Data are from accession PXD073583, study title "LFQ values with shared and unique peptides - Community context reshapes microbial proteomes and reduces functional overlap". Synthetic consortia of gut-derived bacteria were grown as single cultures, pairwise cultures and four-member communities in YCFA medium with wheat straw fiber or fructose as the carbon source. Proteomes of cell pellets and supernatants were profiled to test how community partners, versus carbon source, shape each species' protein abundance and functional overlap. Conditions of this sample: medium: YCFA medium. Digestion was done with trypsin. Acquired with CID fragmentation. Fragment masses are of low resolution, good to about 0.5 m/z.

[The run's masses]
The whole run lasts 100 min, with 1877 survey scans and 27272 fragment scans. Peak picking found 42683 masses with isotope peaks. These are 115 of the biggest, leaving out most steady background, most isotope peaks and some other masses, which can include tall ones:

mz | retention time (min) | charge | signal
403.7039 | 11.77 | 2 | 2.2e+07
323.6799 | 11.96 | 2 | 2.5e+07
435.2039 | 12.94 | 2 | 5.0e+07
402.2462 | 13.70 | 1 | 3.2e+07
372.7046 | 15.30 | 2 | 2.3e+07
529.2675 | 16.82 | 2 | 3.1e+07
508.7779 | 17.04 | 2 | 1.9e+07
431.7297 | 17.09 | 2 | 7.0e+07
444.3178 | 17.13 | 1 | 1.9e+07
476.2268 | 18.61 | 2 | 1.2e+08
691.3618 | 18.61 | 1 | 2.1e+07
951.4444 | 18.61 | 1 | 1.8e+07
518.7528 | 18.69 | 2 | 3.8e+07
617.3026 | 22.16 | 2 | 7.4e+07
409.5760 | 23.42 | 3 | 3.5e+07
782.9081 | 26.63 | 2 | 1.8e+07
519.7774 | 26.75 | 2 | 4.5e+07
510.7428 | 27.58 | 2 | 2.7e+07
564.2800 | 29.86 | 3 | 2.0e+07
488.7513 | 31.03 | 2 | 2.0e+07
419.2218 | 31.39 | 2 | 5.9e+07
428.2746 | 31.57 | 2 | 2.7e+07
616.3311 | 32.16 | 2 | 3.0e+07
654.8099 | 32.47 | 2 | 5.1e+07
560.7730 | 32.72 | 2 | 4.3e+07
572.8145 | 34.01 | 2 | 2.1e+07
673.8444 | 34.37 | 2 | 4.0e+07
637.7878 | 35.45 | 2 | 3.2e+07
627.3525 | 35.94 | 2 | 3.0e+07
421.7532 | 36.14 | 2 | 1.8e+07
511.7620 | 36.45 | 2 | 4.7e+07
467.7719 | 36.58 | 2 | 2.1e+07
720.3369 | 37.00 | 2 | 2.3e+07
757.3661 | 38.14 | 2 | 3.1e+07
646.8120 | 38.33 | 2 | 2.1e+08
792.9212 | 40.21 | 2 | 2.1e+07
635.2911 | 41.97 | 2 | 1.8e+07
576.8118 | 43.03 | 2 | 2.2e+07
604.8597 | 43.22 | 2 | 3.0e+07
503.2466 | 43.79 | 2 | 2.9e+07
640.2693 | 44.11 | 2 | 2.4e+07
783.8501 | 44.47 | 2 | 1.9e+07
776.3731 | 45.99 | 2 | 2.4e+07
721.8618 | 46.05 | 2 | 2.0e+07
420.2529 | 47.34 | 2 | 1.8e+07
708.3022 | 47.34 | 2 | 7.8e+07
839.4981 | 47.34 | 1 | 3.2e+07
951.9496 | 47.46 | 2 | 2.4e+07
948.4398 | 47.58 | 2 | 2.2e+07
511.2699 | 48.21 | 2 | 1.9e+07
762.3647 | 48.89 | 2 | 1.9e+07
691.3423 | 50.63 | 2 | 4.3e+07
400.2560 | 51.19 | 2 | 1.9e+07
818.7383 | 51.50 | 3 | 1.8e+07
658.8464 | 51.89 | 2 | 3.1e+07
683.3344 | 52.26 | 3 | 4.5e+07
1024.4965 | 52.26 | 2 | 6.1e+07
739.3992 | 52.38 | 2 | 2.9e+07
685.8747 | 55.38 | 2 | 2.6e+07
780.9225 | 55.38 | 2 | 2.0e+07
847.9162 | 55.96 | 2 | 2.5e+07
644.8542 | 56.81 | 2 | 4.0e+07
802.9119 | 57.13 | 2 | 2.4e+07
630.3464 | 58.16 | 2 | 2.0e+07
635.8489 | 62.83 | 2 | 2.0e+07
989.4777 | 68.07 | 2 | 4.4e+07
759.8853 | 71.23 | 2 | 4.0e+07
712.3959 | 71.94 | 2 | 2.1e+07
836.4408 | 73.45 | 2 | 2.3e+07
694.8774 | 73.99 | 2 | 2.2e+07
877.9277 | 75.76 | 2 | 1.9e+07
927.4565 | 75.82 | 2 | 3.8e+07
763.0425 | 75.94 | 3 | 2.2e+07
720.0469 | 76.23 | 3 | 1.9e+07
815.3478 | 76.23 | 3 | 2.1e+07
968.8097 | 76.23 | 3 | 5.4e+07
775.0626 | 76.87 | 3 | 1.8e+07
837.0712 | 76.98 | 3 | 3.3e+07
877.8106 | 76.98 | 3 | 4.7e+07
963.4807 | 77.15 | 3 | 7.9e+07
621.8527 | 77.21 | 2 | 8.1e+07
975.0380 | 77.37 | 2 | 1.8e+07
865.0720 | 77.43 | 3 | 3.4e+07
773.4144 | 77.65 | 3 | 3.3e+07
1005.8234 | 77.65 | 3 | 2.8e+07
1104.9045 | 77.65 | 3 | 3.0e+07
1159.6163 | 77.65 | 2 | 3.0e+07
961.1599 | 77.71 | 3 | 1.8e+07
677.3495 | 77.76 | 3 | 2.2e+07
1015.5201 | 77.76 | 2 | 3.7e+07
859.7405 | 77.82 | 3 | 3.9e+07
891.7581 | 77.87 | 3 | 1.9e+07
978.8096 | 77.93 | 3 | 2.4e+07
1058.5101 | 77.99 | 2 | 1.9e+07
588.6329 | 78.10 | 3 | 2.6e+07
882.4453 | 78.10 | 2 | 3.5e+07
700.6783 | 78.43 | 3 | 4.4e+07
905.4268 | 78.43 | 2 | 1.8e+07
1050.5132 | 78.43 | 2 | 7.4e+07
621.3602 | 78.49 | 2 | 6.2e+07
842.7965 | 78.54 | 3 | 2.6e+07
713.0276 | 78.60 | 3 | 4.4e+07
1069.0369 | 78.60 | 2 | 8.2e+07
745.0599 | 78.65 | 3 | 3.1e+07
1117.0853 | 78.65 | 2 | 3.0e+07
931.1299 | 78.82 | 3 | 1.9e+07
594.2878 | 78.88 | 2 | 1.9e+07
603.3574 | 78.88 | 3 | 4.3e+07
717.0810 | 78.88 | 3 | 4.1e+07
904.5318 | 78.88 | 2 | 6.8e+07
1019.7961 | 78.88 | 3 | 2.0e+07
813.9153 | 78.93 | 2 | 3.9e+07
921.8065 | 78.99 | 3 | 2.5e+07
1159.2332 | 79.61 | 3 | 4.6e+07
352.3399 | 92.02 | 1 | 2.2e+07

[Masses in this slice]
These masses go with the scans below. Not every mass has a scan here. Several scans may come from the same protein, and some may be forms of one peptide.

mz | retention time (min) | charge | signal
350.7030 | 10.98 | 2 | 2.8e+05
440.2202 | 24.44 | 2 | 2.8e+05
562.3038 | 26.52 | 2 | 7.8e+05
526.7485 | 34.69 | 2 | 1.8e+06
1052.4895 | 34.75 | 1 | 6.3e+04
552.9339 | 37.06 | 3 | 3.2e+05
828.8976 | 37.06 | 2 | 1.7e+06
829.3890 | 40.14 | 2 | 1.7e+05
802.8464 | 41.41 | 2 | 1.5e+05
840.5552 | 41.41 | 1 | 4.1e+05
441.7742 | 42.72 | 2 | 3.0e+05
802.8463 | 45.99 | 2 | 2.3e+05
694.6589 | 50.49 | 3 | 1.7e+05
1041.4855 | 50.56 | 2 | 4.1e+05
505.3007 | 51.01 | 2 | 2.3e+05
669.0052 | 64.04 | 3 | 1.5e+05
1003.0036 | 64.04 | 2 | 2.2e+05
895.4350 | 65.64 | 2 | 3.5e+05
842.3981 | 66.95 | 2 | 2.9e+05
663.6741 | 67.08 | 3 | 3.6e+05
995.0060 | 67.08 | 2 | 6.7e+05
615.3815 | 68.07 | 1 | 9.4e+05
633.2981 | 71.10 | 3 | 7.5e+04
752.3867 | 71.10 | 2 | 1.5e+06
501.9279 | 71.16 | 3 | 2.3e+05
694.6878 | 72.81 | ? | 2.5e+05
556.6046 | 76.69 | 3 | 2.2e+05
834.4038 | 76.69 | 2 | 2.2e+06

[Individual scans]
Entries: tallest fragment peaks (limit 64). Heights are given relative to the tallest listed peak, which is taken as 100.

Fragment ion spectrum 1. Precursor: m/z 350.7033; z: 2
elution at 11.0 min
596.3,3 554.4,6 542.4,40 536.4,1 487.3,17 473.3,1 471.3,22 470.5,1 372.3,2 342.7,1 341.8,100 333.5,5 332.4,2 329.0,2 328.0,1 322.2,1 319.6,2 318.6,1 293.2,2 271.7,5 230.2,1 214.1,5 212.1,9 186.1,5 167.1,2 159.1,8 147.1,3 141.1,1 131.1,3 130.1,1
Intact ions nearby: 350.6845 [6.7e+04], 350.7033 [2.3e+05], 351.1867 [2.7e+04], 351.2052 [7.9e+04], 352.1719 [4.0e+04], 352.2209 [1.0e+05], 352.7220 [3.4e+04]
ID: GTAPVQK
Posterior probability: 75%
Also possible: anything else (confidence 25%)
Peak annotations: y1 +K = 147.1; y4 +PVQ = 471.3; y5 +A = 542.4; y5^2 = 271.7; b2 +GT = 159.1; b6 = 554.4; b3-18 = 212.1; a2 = 131.1; prec-18^2 = 341.8

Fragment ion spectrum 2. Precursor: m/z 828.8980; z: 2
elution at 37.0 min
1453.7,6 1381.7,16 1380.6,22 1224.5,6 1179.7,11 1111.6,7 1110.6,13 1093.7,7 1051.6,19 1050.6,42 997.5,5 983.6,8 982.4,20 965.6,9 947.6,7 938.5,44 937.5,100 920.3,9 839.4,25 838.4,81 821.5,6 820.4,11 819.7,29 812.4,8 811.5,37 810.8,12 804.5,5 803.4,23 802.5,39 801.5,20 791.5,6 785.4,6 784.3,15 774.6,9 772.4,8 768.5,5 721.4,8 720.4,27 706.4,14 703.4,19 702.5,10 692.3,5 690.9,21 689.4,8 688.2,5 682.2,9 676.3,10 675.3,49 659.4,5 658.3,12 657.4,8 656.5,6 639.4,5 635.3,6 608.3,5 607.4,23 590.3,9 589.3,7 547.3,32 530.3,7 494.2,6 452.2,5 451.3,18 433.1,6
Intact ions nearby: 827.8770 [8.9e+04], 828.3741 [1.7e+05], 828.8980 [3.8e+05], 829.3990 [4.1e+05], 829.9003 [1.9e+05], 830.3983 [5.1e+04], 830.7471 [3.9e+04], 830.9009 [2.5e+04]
ID: IYSNEIVYQNNDGK
Posterior probability: 99%
Peak annotations: y4 = 433.1; y5 +N = 547.3; y6 +Q = 675.3; y7 +Y = 838.4; y8 +V = 937.5; y9 +I = 1050.6; y10 +E = 1179.7; y12 +SN = 1380.6; y12^2 = 690.9; y13^2 +Y = 772.4; b5 = 607.4; b6 +I = 720.4; b8 +VY = 982.4; b9 +Q = 1110.6; b10 +N = 1224.5; b12 +ND = 1453.7; y5-17 = 530.3; y6-18 = 657.4; y6-17 = 658.3; b5-18 = 589.3; b5-17 = 590.3; b6-18 = 702.5; b6-17 = 703.4; b7-18 = 801.5; b7-17 = 802.5; b8-17 = 965.6; b9-17 = 1093.7; a7 = 791.5; b5 isotope = 608.3; y6-17 isotope = 659.4; y6 isotope = 676.3; b6 isotope = 721.4; b7-17 isotope = 803.4; y7 isotope = 839.4; y8 isotope = 938.5; b8 isotope = 983.6; y9 isotope = 1051.6; b9 isotope = 1111.6; y12 isotope = 1381.7

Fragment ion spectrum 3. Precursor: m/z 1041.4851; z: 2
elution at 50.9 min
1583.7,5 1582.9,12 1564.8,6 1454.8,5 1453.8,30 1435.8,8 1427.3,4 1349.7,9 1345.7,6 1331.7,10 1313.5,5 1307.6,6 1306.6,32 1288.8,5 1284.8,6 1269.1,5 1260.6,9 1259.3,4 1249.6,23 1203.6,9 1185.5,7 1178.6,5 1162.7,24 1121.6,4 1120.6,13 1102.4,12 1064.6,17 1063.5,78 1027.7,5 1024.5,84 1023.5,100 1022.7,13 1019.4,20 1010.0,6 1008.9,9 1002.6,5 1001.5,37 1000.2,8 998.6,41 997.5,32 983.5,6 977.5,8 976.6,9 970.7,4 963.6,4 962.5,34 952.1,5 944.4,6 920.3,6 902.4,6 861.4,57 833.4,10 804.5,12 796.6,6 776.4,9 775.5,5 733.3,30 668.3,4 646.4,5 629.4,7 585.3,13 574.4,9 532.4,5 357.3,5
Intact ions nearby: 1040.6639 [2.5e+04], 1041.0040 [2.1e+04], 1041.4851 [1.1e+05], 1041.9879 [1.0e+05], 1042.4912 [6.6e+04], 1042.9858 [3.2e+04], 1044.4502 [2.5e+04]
ID: AAEEVEFGSVTTGASNDIER
Posterior probability: 99%
Peak annotations: y5 = 646.4; y6 +S = 733.3; y7 +A = 804.5; y8 +G = 861.4; y9 +T = 962.5; y10 +T = 1063.5; y11 +V = 1162.7; y12 +S = 1249.6; y13 +G = 1306.6; y14 +F = 1453.8; y15 +E = 1582.9; y18^2 +EEV = 970.7; b7 = 776.4; b8 +G = 833.4; b9 +S = 920.3; b10 +V = 1019.4; b11 +T = 1120.6; b14 +TGA = 1349.7; y9-18 = 944.4; y14-18 = 1435.8; y15-18 = 1564.8; b9-18 = 902.4; b10-18 = 1001.5; b11-18 = 1102.4; b12-18 = 1203.6; b13-18 = 1260.6; b14-18 = 1331.7; y9 isotope = 963.6; b10-18 isotope = 1002.6; y10 isotope = 1064.6; b11 isotope = 1121.6; y13 isotope = 1307.6; y14 isotope = 1454.8; y15 isotope = 1583.7

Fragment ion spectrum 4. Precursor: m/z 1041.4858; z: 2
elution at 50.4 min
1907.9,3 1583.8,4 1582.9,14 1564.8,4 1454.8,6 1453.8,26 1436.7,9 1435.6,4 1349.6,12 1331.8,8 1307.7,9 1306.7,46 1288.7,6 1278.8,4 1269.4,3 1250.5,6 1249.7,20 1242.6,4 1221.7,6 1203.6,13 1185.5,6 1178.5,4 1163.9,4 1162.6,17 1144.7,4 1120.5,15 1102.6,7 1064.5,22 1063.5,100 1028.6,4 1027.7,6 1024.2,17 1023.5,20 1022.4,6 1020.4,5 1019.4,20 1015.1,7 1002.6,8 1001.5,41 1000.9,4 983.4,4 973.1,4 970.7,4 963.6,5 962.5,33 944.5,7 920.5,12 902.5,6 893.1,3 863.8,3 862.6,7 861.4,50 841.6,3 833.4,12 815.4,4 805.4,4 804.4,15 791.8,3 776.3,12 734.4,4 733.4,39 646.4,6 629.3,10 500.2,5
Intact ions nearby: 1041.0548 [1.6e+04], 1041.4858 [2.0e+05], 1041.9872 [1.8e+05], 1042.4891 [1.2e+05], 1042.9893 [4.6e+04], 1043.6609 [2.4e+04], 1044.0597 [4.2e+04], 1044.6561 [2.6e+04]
Same precursor as scan 3 and at about the same time. Recurring here: that scan's y9, y10, y11, y12, y13, y14, y15 and y18^2.
ID: AAEEVEFGSVTTGASNDIER
Posterior probability: 99%
Peak annotations: y5 = 646.4; y6 +S = 733.4; y7 +A = 804.4; y8 +G = 861.4; y9 +T = 962.5; y10 +T = 1063.5; y11 +V = 1162.6; y12 +S = 1249.7; y13 +G = 1306.7; y14 +F = 1453.8; y15 +E = 1582.9; y15^2 = 791.8; y16^2 +V = 841.6; y18^2 +EE = 970.7; b5 = 500.2; b6 +E = 629.3; b7 +F = 776.3; b8 +G = 833.4; b9 +S = 920.5; b10 +V = 1019.4; b11 +T = 1120.5; b12 +T = 1221.7; b14 +GA = 1349.6; b15 +S = 1436.7; b19 = 1907.9; y9-18 = 944.5; y13-18 = 1288.7; y14-18 = 1435.6; y15-18 = 1564.8; b8-18 = 815.4; b9-18 = 902.5; b10-18 = 1001.5; b11-18 = 1102.6; b12-18 = 1203.6; y6 isotope = 734.4; y8 isotope = 862.6; y9 isotope = 963.6; b10-18 isotope = 1002.6; b10 isotope = 1020.4; y10 isotope = 1064.5; y12 isotope = 1250.5; y13 isotope = 1307.7; y14 isotope = 1454.8; y15 isotope = 1583.8

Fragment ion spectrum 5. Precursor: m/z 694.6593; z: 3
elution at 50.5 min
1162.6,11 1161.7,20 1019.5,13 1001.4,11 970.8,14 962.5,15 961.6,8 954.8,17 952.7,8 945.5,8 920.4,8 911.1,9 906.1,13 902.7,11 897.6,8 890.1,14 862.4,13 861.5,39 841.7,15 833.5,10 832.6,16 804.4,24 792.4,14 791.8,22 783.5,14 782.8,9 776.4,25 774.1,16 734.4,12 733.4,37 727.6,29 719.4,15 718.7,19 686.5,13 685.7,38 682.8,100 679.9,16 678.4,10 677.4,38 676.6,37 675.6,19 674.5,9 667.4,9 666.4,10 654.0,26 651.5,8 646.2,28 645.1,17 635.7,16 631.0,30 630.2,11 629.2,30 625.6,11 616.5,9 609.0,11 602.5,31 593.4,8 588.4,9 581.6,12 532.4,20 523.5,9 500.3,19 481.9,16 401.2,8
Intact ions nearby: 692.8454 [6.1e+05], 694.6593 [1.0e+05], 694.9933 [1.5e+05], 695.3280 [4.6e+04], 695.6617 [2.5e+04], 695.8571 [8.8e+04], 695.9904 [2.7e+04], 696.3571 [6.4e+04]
Same neutral mass as scan 3, in a different charge state and at about the same time. Recurring here: that scan's b9, b10, y5, y6, y7, y8, y9 and y18^2.
ID: AAEEVEFGSVTTGASNDIER
Posterior probability: 99%
Peak annotations: y5 = 646.2; y6 +S = 733.4; y7 +A = 804.4; y8 +G = 861.5; y9 +T = 962.5; y12^2 +SVT = 625.6; y13^2 +G = 654.0; y14^2 +F = 727.6; y16^2 +VE = 841.7; y17^2 +E = 906.1; y18^2 +E = 970.8; b4 = 401.2; b5 +V = 500.3; b6 +E = 629.2; b7 +F = 776.4; b9 +GS = 920.4; b10 +V = 1019.5; b14^2 = 675.6; b18^2 = 890.1; b12-18^2 = 602.5; y4 or y10^2 = 532.4; y9-17 or b19-18^2 = 945.5; b6 isotope = 630.2; y6 isotope = 734.4; y8 isotope = 862.4

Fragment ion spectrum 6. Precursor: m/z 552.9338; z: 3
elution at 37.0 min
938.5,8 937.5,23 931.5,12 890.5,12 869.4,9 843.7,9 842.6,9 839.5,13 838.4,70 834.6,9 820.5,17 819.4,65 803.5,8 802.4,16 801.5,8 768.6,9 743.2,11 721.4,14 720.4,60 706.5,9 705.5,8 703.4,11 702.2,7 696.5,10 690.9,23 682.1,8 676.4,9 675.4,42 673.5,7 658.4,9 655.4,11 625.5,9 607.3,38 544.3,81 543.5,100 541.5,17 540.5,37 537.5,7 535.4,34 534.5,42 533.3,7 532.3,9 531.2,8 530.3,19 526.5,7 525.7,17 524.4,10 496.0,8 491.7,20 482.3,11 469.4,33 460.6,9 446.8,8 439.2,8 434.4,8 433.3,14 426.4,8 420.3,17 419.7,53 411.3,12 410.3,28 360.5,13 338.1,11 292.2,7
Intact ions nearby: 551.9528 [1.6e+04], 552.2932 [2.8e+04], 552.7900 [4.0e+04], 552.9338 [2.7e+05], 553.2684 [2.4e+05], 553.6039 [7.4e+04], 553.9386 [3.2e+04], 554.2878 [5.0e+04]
Same neutral mass as scan 2, at another charge and at about the same time. Shared peaks include that scan's b5, b6, y4, y6, y7, y8 and y12^2.
ID: IYSNEIVYQNNDGK
Posterior probability: 90%
Peak annotations: y4 = 433.3; y6 +QN = 675.4; y7 +Y = 838.4; y7^2 = 419.7; y8 +V = 937.5; y8^2 = 469.4; y12^2 = 690.9; b5 = 607.3; b6 +I = 720.4; b7 +V = 819.4; b7^2 = 410.3; b8^2 +Y = 491.7; y5-17 = 530.3; b6-17 = 703.4; y5-17 isotope = 531.2; y6 isotope = 676.4; b6 isotope = 721.4; b7 isotope = 820.5; y7 isotope = 839.5; y8 isotope = 938.5

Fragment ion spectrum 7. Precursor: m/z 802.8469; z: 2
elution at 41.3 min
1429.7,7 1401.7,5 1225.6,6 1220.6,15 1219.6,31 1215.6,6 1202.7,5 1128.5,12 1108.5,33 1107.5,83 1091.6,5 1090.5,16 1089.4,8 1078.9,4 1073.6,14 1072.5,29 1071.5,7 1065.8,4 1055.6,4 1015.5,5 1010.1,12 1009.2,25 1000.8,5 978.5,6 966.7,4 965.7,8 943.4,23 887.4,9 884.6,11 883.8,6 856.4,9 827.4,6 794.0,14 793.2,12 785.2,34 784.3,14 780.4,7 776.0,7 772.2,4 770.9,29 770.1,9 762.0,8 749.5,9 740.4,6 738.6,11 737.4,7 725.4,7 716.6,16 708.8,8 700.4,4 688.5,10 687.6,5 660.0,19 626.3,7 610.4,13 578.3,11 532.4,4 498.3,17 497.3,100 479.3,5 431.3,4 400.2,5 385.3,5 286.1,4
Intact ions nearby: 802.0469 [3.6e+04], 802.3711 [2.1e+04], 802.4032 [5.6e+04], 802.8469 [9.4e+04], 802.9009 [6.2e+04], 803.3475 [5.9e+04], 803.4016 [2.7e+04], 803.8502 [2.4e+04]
ID: MGGGSSGQSMM[+15.9949]FGGLGK
Posterior probability: 80%
Also possible: MGGGSSGQSM[+15.9949]MFGGLGK (confidence 5%)
Peak annotations, taking the likeliest candidate: y5 = 431.3; y6 +F = 578.3; y7 +M[+15.9949] = 725.4; y8 +M = 856.4; y9 +S = 943.4; y10 +Q = 1071.5; y11 +G = 1128.5; y12 +S = 1215.6; y15^2 +GGS = 708.8; y16^2 +G = 737.4; b9 = 749.5; b15 = 1401.7; b11-18 = 1009.2; prec-18^2 = 794.0; b11-18 isotope = 1010.1

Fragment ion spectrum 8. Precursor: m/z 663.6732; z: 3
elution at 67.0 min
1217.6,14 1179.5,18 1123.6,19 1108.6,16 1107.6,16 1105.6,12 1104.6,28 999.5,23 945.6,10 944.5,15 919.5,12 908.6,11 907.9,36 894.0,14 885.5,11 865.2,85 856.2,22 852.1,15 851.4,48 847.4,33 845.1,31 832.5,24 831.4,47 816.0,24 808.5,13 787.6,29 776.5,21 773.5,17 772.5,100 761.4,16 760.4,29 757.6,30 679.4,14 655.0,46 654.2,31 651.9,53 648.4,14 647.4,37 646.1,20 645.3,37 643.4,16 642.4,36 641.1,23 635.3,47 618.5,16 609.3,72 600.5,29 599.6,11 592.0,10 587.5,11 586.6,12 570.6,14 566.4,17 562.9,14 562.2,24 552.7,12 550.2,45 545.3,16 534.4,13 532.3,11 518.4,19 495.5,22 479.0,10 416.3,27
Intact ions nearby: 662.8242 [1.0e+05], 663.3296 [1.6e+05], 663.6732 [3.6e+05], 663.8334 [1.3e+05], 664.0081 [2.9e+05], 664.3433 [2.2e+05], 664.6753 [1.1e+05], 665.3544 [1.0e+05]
ID: MATGTSGAELANIINEGALR
Posterior probability: 90%
Peak annotations: y4 = 416.3; y5 +E = 545.3; y7 +IN = 772.5; y8 +I = 885.5; y9 +N = 999.5; y18^2 = 894.0; b10 = 919.5; b12 +AN = 1104.6; b12^2 = 552.7; b13 +I = 1217.6; b13^2 = 609.3; b16^2 +INE = 787.6; b17^2 +G = 816.0; b18^2 +A = 851.4; b19^2 +L = 907.9; b13-18^2 = 600.5; y7 isotope = 773.5; b12 isotope = 1105.6

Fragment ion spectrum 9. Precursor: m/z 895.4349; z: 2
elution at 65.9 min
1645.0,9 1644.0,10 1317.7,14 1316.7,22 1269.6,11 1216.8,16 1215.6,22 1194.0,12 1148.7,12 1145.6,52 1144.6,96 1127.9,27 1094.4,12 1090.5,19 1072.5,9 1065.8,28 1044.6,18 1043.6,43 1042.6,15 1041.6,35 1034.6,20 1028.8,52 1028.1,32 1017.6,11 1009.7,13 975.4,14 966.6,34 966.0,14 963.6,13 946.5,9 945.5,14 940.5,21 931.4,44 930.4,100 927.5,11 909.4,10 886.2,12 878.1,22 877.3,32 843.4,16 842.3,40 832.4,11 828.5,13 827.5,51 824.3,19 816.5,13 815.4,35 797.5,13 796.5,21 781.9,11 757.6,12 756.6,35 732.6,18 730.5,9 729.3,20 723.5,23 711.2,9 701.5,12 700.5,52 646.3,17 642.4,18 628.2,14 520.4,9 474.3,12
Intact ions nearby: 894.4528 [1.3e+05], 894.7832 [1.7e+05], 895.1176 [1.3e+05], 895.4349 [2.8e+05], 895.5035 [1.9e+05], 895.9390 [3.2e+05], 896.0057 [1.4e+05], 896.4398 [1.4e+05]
ID: YYFTATIDDPELVSR
Posterior probability: 99%
Peak annotations: y4 = 474.3; y6 +PE = 700.5; y7 +D = 815.4; y8 +D = 930.4; y9 +I = 1043.6; y10 +T = 1144.6; y11 +A = 1215.6; y12 +T = 1316.7; y13^2 +F = 732.6; b5 = 646.3; b8 +TID = 975.4; b9 +D = 1090.5; b6-18 = 729.3; b7-18 = 842.3; b9-18 = 1072.5; a7 = 832.4; y6 isotope = 701.5; b6-18 isotope = 730.5; y7 isotope = 816.5; b7-18 isotope = 843.4; y8 isotope = 931.4; y9 isotope = 1044.6; y10 isotope = 1145.6; y11 isotope = 1216.8; y12 isotope = 1317.7

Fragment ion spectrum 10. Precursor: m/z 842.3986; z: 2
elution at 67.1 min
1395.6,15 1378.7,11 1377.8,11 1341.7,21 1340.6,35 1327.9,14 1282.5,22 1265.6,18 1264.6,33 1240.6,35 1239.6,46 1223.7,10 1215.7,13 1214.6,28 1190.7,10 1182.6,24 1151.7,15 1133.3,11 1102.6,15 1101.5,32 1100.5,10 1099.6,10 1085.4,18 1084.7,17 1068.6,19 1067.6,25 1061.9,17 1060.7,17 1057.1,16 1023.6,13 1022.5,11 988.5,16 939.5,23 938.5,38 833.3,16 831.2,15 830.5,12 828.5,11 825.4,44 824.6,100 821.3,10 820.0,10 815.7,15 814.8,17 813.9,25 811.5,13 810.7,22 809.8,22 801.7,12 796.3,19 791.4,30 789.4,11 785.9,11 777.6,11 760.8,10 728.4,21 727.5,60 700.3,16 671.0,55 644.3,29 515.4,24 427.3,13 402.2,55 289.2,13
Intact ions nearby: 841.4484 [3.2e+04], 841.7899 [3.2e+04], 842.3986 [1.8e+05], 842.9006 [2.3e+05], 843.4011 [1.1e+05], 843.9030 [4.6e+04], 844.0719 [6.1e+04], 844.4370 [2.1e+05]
ID: ETITGDEFM[+15.9949]EILNR
Posterior probability: 99%
Peak annotations: y2 +NR = 289.2; y3 +L = 402.2; y4 +I = 515.4; y5 +E = 644.3; y6 +M[+15.9949] = 791.4; y7 +F = 938.5; y8 +E = 1067.6; y9 +D = 1182.6; y10 +G = 1239.6; y11 +T = 1340.6; y11^2 = 671.0; y12^2 +I = 727.5; b11 = 1282.5; b12 +L = 1395.6; b4-18 = 427.3; b9-18 = 1022.5; b11-18 = 1264.6; prec-18^2 = 833.3; y7 isotope = 939.5; y8 isotope = 1068.6; y10 isotope = 1240.6; b11-18 isotope = 1265.6; y11 isotope = 1341.7

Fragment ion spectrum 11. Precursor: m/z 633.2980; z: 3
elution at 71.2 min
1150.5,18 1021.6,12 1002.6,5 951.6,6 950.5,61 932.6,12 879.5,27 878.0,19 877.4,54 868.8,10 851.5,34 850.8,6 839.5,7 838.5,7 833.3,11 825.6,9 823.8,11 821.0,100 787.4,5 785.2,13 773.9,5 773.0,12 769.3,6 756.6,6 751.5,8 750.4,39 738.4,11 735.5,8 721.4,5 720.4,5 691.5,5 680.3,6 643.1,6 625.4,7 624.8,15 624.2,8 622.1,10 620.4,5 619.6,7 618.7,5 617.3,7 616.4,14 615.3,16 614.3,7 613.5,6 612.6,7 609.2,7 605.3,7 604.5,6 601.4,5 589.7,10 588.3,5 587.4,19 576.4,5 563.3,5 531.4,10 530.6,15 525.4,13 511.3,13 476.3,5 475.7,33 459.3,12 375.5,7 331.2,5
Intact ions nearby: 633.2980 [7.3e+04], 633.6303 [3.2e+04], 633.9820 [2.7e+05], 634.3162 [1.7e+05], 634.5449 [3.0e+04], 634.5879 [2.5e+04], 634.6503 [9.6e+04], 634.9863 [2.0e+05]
ID: unassigned

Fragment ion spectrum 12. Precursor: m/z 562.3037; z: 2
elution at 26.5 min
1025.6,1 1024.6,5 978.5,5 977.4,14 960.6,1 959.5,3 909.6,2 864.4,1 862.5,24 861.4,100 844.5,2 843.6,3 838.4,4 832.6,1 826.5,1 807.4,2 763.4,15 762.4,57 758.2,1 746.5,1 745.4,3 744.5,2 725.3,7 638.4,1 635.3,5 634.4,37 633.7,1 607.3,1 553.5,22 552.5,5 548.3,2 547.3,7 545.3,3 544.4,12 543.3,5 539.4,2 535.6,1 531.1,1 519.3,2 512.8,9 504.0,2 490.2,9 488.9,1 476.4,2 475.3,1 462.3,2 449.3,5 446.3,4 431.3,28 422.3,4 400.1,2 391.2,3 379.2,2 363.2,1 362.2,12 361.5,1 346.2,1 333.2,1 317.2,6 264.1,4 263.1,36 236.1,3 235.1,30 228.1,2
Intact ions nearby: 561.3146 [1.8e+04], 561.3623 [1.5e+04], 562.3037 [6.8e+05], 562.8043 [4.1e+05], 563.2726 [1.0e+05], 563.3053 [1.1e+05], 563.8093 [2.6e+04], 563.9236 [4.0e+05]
ID: VYVQSTEGIK
Posterior probability: 99%
Peak annotations: y3 +GIK = 317.2; y4 +E = 446.3; y5 +T = 547.3; y6 +S = 634.4; y7 +Q = 762.4; y8 +V = 861.4; y8^2 = 431.3; y9 +Y = 1024.6; y9^2 = 512.8; b2 +VY = 263.1; b3 +V = 362.2; b4 +Q = 490.2; b7 +STE = 807.4; b8 +G = 864.4; b9 +I = 977.4; y7-18 = 744.5; y7-17 = 745.4; y8-18 = 843.6; b9-18 = 959.5; a2 = 235.1; prec-18^2 = 553.5; b3 isotope = 363.2; y5 isotope = 548.3; y6 isotope = 635.3; y7-17 isotope = 746.5; y7 isotope = 763.4; y8 isotope = 862.5; b9-18 isotope = 960.6; b9 isotope = 978.5; y9 isotope = 1025.6

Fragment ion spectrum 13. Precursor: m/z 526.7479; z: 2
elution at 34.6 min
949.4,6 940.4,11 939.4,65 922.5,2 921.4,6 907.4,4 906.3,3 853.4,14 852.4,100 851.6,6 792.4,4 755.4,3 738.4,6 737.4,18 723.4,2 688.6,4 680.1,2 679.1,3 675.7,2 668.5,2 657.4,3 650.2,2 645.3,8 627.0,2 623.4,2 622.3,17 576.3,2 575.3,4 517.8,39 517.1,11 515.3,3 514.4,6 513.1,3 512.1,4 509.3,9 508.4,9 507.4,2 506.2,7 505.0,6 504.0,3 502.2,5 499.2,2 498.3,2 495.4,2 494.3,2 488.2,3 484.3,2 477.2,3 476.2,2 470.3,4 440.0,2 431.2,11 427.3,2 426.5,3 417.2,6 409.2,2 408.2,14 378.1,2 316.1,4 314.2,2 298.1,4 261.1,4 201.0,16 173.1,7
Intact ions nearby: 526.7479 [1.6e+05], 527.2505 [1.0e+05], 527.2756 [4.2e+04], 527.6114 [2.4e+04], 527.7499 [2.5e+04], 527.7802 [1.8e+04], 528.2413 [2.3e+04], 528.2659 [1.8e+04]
ID: ISDDVDFNK
Posterior probability: 99%
Peak annotations: y2 +NK = 261.1; y3 +F = 408.2; y5 +VD = 622.3; y6 +D = 737.4; y7 +D = 852.4; y8 +S = 939.4; y8^2 = 470.3; b2 +IS = 201.0; b3 +D = 316.1; b4 +D = 431.2; b6 +VD = 645.3; b7 +F = 792.4; b8 +N = 906.3; y4-17 = 506.2; y8-18 = 921.4; b3-18 = 298.1; a2 = 173.1; a5 = 502.2; prec-18^2 = 517.8; y3 isotope = 409.2; y5 isotope = 623.4; y6 isotope = 738.4; y7 isotope = 853.4; y8-18 isotope = 922.5; y8 isotope = 940.4

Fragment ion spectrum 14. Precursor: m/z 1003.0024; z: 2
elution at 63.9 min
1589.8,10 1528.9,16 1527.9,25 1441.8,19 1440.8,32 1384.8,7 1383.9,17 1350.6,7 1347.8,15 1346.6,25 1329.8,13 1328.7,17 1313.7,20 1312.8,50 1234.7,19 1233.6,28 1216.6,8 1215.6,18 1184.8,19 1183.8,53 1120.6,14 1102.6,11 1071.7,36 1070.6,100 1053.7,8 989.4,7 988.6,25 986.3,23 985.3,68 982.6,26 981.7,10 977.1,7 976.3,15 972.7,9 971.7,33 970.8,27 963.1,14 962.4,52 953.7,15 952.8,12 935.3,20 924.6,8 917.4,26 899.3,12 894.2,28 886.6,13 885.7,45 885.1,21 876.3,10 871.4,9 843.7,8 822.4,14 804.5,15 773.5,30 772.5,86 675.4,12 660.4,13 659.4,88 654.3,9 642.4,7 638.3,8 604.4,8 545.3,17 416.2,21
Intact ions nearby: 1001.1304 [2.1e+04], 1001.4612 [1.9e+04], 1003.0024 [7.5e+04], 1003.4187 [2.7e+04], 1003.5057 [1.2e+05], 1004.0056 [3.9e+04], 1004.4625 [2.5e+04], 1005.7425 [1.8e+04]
Compared with scan 8, this peptide measures about 15.99 Da heavier. Recurring here: that scan's y4, y5, y7, y8 and y18^2. Shifted by that mass: that scan's b10 to 935.3, b12 to 1120.6, b13 to 1233.6.
ID: M[+15.9949]ATGTSGAELANIINEGALR
Posterior probability: 99%
Peak annotations: y4 = 416.2; y5 +E = 545.3; y6 +N = 659.4; y7 +I = 772.5; y8 +I = 885.7; y10 +AN = 1070.6; y11 +L = 1183.8; y12 +E = 1312.8; y13 +A = 1383.9; y14 +G = 1440.8; y15 +S = 1527.9; y17^2 +GT = 843.7; y18^2 +T = 894.2; b9 = 822.4; b10 +L = 935.3; b12 +AN = 1120.6; b13 +I = 1233.6; b14 +I = 1346.6; b16 +NE = 1589.8; y6-17 = 642.4; y9-17 = 982.6; y10-17 = 1053.7; b7-18 = 604.4; b8-18 = 675.4; b9-18 = 804.5; b10-18 = 917.4; b11-18 = 988.6; b12-18 = 1102.6; b13-18 = 1215.6; b14-18 = 1328.7; y6 isotope = 660.4; y7 isotope = 773.5; y8 isotope = 886.6; b11-18 isotope = 989.4; y10 isotope = 1071.7; y11 isotope = 1184.8; b13 isotope = 1234.7; y12 isotope = 1313.7; b14-18 isotope = 1329.8; b14 isotope = 1347.8; y13 isotope = 1384.8; y14 isotope = 1441.8; y15 isotope = 1528.9

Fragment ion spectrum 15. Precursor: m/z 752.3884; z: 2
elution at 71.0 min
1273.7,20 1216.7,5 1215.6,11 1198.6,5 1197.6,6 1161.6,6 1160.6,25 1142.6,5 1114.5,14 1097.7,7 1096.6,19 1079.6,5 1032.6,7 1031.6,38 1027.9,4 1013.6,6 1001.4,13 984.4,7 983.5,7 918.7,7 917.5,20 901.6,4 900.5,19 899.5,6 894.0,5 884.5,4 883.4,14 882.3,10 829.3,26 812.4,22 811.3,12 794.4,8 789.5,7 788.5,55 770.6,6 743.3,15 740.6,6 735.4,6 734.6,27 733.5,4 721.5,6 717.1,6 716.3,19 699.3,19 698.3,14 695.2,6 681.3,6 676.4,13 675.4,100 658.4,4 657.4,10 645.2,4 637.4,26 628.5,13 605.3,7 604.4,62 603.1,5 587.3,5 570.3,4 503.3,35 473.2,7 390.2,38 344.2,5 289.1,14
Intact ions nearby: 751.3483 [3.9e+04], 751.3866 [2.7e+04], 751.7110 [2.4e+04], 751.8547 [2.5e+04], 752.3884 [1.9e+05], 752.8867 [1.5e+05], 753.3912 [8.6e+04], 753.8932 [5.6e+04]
ID: TELENEIATLTGGR
Posterior probability: 99%
Peak annotations: y3 +GGR = 289.1; y4 +T = 390.2; y5 +L = 503.3; y6 +T = 604.4; y7 +A = 675.4; y8 +I = 788.5; y9 +E = 917.5; y10 +N = 1031.6; y11 +E = 1160.6; y12 +L = 1273.7; y12^2 = 637.4; b3 +TEL = 344.2; b4 +E = 473.2; b6 +NE = 716.3; b7 +I = 829.3; b8 +A = 900.5; b9 +T = 1001.4; b10 +L = 1114.5; b11 +T = 1215.6; y7-18 = 657.4; y8-18 = 770.6; y9-18 = 899.5; y10-18 = 1013.6; y11-18 = 1142.6; y12-18^2 = 628.5; b5-17 = 570.3; b6-18 = 698.3; b6-17 = 699.3; b7-18 = 811.3; b7-17 = 812.4; b8-17 = 883.4; b9-18 = 983.5; b10-18 = 1096.6; b11-18 = 1197.6; prec-18^2 = 743.3; y6 isotope = 605.3; y7 isotope = 676.4; b6 isotope = 717.1; y8 isotope = 789.5; b8-17 isotope = 884.5; b8 isotope = 901.6; y9 isotope = 918.7; y10 isotope = 1032.6; y11 isotope = 1161.6; b11 isotope = 1216.7

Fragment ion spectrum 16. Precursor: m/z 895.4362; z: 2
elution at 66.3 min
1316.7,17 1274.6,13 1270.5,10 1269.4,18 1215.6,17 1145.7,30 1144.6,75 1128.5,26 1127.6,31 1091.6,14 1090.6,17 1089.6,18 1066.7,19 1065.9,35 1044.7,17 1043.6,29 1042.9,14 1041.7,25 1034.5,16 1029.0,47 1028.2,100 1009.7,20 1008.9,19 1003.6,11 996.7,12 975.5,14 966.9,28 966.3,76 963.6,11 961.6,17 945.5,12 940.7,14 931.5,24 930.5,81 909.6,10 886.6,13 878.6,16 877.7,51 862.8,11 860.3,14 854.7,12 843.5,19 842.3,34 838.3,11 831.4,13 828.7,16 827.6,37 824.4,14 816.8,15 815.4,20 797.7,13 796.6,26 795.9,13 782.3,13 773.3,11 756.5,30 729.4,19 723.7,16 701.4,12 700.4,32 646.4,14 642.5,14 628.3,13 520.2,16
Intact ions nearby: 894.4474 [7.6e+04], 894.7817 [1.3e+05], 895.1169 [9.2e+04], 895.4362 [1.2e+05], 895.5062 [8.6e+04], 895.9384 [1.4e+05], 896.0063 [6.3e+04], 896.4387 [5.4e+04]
The same precursor as scan 9 and at about the same time. Shared peaks include scan 9's b8, y6, y7, y8, y9, y10, y11 and y12.
ID: YYFTATIDDPELVSR
Posterior probability: 99%
Peak annotations: y6 = 700.4; y7 +D = 815.4; y8 +D = 930.5; y9 +I = 1043.6; y10 +T = 1144.6; y11 +A = 1215.6; y12 +T = 1316.7; b5 = 646.4; b8 +TID = 975.5; y10-17 = 1127.6; b5-18 = 628.3; b6-18 = 729.4; b7-18 = 842.3; prec-18^2 = 886.6; y6 isotope = 701.4; b7-18 isotope = 843.5; y8 isotope = 931.5; y9 isotope = 1044.7; y10-17 isotope = 1128.5; y10 isotope = 1145.7

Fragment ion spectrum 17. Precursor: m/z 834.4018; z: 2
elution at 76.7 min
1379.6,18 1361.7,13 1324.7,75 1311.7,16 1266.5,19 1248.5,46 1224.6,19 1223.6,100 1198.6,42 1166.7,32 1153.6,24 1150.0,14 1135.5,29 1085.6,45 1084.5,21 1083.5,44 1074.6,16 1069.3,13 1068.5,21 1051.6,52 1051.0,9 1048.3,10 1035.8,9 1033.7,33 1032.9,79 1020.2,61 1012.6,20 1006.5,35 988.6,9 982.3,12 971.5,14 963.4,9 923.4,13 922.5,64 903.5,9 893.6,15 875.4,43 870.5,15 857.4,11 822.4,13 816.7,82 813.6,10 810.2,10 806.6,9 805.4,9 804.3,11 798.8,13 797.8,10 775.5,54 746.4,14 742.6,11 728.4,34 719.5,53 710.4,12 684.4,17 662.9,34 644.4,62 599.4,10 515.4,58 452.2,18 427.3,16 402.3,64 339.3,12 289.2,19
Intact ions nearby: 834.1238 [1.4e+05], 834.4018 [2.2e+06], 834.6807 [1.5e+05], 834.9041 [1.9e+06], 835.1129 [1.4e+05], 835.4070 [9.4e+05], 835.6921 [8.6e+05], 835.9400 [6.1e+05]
Relative to scan 10, the neutral mass is about 15.99 Da lighter. Recurring here: scan 10's y2, y3, y4 and y5. Shifted by that mass: scan 10's b11 to 1266.5, b12 to 1379.6, y6 to 775.5, y7 to 922.5, y8 to 1051.6.
ID: ETITGDEFMEILNR
Posterior probability: 99%
Peak annotations: y2 +NR = 289.2; y3 +L = 402.3; y4 +I = 515.4; y5 +E = 644.4; y6 +M = 775.5; y7 +F = 922.5; y8 +E = 1051.6; y9 +D = 1166.7; y10 +G = 1223.6; y11 +T = 1324.7; y11^2 = 662.9; y12^2 +I = 719.5; b7 = 746.4; b8 +F = 893.6; b10 +ME = 1153.6; b11 +I = 1266.5; b12 +L = 1379.6; b4-18 = 427.3; b6-18 = 599.4; b7-18 = 728.4; b9-18 = 1006.5; b10-18 = 1135.5; b12-18 = 1361.7; y7 isotope = 923.4; y10 isotope = 1224.6

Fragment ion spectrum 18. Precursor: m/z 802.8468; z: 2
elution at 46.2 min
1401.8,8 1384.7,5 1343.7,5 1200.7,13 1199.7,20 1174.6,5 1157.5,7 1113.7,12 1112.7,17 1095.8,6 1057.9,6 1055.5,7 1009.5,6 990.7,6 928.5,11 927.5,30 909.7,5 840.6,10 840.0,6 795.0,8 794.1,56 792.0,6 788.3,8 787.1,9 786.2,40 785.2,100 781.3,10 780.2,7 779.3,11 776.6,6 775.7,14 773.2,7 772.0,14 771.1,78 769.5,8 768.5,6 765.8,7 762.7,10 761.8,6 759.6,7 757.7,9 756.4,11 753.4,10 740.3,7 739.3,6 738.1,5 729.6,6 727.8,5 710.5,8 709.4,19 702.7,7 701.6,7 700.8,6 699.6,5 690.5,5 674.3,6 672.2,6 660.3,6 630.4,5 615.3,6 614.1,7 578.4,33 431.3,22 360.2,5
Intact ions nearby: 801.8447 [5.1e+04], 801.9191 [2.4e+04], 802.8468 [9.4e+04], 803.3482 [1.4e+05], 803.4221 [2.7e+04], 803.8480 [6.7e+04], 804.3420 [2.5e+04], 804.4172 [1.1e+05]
ID: M[+15.9949]GGGSSGQSMMFGGLGK
Posterior probability: 99%
Peak annotations: y5 = 431.3; y6 +F = 578.4; y7 +M = 709.4; y8 +M = 840.6; y9 +S = 927.5; y10 +Q = 1055.5; y11 +G = 1112.7; y12 +S = 1199.7; y14 +GS = 1343.7; y16^2 +GG = 729.6; b12 = 1174.6; b15 +GGL = 1401.8; b8-18 = 660.3; b11-18 = 1009.5; b12-17 = 1157.5; b15-17 = 1384.7; prec-18^2 = 794.1; y7 isotope = 710.5; y9 isotope = 928.5; y11 isotope = 1113.7; y12 isotope = 1200.7

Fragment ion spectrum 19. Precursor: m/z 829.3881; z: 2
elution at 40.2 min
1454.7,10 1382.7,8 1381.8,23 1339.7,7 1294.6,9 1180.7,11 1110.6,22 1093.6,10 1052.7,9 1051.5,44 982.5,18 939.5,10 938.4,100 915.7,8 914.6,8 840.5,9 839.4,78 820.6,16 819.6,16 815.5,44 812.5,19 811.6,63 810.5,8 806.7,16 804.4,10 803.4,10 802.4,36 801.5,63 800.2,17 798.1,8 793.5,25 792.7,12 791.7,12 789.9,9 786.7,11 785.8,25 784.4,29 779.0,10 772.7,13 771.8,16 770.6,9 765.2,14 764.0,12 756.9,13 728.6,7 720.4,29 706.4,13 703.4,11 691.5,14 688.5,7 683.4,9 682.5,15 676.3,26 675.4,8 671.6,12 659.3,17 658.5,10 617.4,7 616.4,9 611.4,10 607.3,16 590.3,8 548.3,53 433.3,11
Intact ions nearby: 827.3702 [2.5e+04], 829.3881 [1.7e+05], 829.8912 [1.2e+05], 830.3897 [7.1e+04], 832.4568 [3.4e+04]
Against scan 2, the neutral mass is about 0.98 Da heavier. Recurring here: that scan's b5, b6, b8, b9 and y4.
ID: IYSNEIVYQN[+0.9840]NDGK
Posterior probability: 70%
Also possible: IYSNEIVYQNN[+0.9840]DGK (confidence 30%)
Peak annotations, taking the likeliest candidate: y4 = 433.3; y5 +N[+0.9840] = 548.3; y6 +Q = 676.3; y7 +Y = 839.4; y8 +V = 938.4; y9 +I = 1051.5; y10 +E = 1180.7; y11 +N = 1294.6; y12 +S = 1381.8; y12^2 = 691.5; b5 = 607.3; b6 +I = 720.4; b7 +V = 819.6; b8 +Y = 982.5; b9 +Q = 1110.6; b11 +N[+0.9840]N = 1339.7; b12 +D = 1454.7; y6-17 = 659.3; b5-17 = 590.3; b6-17 = 703.4; b7-18 = 801.5; b9-17 = 1093.6; prec-18^2 = 820.6; b7-18 isotope = 802.4; y7 isotope = 840.5; y8 isotope = 939.5; y9 isotope = 1052.7; y12 isotope = 1382.7

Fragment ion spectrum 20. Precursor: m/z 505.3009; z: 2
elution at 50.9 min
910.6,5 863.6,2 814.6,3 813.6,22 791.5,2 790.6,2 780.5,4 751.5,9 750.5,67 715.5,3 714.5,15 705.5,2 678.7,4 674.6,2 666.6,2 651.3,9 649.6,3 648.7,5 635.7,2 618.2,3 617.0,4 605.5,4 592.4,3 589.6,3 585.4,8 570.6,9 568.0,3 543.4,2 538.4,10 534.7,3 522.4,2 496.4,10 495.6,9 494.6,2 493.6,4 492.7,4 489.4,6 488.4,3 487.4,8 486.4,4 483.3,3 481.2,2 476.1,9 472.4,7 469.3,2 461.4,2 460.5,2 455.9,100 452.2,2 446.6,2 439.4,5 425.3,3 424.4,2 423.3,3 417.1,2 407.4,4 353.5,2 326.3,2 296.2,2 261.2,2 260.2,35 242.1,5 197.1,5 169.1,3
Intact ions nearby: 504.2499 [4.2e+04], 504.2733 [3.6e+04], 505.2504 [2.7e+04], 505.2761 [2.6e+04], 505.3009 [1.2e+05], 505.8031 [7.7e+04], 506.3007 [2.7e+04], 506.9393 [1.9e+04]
ID: VPVELPDLK
Posterior probability: 99%
Peak annotations: y2 +LK = 260.2; y4 +PD = 472.4; y5 +L = 585.4; y6 +E = 714.5; y7 +V = 813.6; y8 +P = 910.6; y8^2 = 455.9; b2 +VP = 197.1; b3 +V = 296.2; b4 +E = 425.3; b5 +L = 538.4; b7 +PD = 750.5; b8 +L = 863.6; a2 = 169.1; prec-18^2 = 496.4; y6 isotope = 715.5; b7 isotope = 751.5; y7 isotope = 814.6

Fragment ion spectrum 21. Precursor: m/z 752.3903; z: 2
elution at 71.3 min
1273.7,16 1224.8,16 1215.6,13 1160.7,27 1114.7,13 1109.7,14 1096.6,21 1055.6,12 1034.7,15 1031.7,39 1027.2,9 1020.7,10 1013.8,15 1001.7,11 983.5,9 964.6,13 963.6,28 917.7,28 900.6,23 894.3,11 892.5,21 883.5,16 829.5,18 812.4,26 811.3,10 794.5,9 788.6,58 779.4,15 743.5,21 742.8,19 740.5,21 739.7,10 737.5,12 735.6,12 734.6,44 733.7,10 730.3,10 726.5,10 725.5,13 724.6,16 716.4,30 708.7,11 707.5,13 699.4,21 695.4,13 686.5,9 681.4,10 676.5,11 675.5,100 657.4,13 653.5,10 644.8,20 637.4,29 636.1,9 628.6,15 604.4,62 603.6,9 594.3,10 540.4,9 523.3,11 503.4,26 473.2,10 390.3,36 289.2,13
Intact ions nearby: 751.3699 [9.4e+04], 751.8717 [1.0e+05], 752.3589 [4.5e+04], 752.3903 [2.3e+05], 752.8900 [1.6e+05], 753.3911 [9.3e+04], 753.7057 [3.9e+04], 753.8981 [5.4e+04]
The same precursor as scan 15 and at about the same time. Recurring here: that scan's y6, y7, y8, y9, y10, y11, y12 and y12^2.
ID: TELENEIATLTGGR
Posterior probability: 90%
Peak annotations: y3 +GGR = 289.2; y4 +T = 390.3; y5 +L = 503.4; y6 +T = 604.4; y7 +A = 675.5; y8 +I = 788.6; y9 +E = 917.7; y10 +N = 1031.7; y11 +E = 1160.7; y12 +L = 1273.7; y12^2 = 637.4; b4 = 473.2; b6 +NE = 716.4; b7 +I = 829.5; b8 +A = 900.6; b9 +T = 1001.7; b10 +L = 1114.7; b6-17 = 699.4; b7-17 = 812.4; b8-17 = 883.5; b9-18 = 983.5; b10-18 = 1096.6; prec-18^2 = 743.5; y7 isotope = 676.5

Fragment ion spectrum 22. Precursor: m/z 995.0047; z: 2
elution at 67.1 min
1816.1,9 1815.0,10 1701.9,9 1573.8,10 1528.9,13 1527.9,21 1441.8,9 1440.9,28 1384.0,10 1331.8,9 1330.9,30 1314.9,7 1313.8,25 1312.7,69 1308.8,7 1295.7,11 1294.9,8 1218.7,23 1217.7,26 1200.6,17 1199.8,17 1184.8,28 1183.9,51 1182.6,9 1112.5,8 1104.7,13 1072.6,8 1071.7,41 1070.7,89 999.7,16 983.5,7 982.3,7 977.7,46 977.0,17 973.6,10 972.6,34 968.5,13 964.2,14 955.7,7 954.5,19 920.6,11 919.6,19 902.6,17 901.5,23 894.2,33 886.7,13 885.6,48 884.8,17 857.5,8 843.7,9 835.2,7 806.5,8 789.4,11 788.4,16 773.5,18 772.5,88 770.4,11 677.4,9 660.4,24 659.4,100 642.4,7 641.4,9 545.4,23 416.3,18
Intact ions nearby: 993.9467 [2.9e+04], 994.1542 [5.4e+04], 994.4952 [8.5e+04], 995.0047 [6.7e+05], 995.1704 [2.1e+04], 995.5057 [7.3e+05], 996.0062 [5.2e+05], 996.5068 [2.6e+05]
The same neutral mass as scan 8, at another charge and at about the same time. Shared peaks include that scan's b10, b13, y4, y5, y7, y8, y9 and y18^2.
ID: MATGTSGAELANIINEGALR
Posterior probability: 99%
Peak annotations: y4 = 416.3; y5 +E = 545.4; y6 +N = 659.4; y7 +I = 772.5; y8 +I = 885.6; y9 +N = 999.7; y10 +A = 1070.7; y11 +L = 1183.9; y12 +E = 1312.7; y14 +GA = 1440.9; y15 +S = 1527.9; y17^2 +GT = 843.7; y18^2 +T = 894.2; b8 = 677.4; b10 +EL = 919.6; b13 +ANI = 1217.7; b14 +I = 1330.9; b16 +NE = 1573.8; b18 +GA = 1701.9; b19 +L = 1815.0; y6-18 = 641.4; y12-17 = 1295.7; b9-18 = 788.4; b10-18 = 901.5; b11-18 = 972.6; y6 isotope = 660.4; y7 isotope = 773.5; b9-18 isotope = 789.4; y8 isotope = 886.7; b10-18 isotope = 902.6; b10 isotope = 920.6; b11-18 isotope = 973.6; y10 isotope = 1071.7; y11 isotope = 1184.8; b13 isotope = 1218.7; y12 isotope = 1313.8; b14 isotope = 1331.8; y14 isotope = 1441.8; y15 isotope = 1528.9; b19 isotope = 1816.1

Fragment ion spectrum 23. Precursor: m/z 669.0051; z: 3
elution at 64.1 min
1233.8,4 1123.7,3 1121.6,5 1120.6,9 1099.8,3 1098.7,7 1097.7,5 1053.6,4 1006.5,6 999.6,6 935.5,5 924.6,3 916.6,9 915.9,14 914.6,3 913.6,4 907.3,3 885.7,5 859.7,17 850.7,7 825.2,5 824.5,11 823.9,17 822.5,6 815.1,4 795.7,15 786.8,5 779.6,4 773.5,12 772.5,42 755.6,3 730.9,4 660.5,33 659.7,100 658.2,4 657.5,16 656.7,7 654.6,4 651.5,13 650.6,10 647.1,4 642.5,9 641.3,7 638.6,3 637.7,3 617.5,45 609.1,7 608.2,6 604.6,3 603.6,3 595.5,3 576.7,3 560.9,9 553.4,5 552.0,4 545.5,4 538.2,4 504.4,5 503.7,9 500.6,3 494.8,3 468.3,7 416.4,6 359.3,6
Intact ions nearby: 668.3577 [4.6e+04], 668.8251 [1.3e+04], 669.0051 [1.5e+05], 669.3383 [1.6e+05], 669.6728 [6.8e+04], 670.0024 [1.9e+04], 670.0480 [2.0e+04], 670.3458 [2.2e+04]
Same neutral mass as scan 14, in a different charge state and at about the same time. Recurring here: that scan's b10, b12, b13, y4, y5, y6, y7 and y8.
ID: M[+15.9949]ATGTSGAELANIINEGALR
Posterior probability: 99%
Peak annotations: y4 = 416.4; y5 +E = 545.5; y6 +N = 659.7; y7 +I = 772.5; y8 +I = 885.7; y9 +N = 999.6; b9 = 822.5; b10 +L = 935.5; b10^2 = 468.3; b11 +A = 1006.5; b11^2 = 503.7; b12 +N = 1120.6; b12^2 = 560.9; b13 +I = 1233.8; b13^2 = 617.5; b16^2 +INE = 795.7; b17^2 +G = 823.9; b18^2 +A = 859.7; b19^2 +L = 915.9; y6-17 = 642.5; y6 isotope = 660.5; y7 isotope = 773.5; b12 isotope = 1121.6

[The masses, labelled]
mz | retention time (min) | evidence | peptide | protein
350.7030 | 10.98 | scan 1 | GTAPVQK (uncertain) | ftsH, if the peptide is right
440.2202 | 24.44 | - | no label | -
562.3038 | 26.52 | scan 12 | VYVQSTEGIK | ftsH
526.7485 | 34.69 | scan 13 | ISDDVDFNK | ftsH
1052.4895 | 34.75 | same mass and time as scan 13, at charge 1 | ISDDVDFNK | ftsH
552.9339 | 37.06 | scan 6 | IYSNEIVYQNNDGK | ftsH
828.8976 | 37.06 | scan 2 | IYSNEIVYQNNDGK | ftsH
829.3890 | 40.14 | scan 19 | IYSNEIVYQN[+0.9840]NDGK (site uncertain) | ftsH
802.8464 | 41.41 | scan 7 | MGGGSSGQSMM[+15.9949]FGGLGK (site uncertain) | ftsH
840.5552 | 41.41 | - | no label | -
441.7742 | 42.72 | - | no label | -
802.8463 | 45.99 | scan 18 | M[+15.9949]GGGSSGQSMMFGGLGK | ftsH
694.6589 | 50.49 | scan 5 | AAEEVEFGSVTTGASNDIER | ftsH
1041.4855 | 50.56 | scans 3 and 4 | AAEEVEFGSVTTGASNDIER | ftsH
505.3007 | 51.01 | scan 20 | VPVELPDLK | ftsH
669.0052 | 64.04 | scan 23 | M[+15.9949]ATGTSGAELANIINEGALR | ftsH
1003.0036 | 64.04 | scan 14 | M[+15.9949]ATGTSGAELANIINEGALR | ftsH
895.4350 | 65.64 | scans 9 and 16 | YYFTATIDDPELVSR | ftsH
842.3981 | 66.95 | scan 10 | ETITGDEFM[+15.9949]EILNR | ftsH
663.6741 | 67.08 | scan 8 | MATGTSGAELANIINEGALR | ftsH
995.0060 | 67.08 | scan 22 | MATGTSGAELANIINEGALR | ftsH
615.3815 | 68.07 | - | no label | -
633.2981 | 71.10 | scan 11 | no label | -
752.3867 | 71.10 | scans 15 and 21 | TELENEIATLTGGR | ftsH
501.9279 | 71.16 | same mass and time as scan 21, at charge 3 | TELENEIATLTGGR | ftsH
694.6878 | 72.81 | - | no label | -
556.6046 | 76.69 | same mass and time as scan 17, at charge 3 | ETITGDEFMEILNR | ftsH
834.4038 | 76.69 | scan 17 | ETITGDEFMEILNR | ftsH

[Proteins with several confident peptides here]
- Scans 2, 3, 4, 5, 6, 7, 8, 9, 10, 12, 13, 14, 15, 16, 17, 18, 19, 20, 21, 22 and 23: 10 peptides of ATP-dependent zinc metalloprotease FtsH (ftsH, A0A1M5WLS3, Butyrivibrio fibrisolvens). These scans cover residues 60-88, 136-152, 157-166, 332-340, 355-363, 367-386, 477-510 and 594-607 of its 621 residues. Scan 1 may belong here too.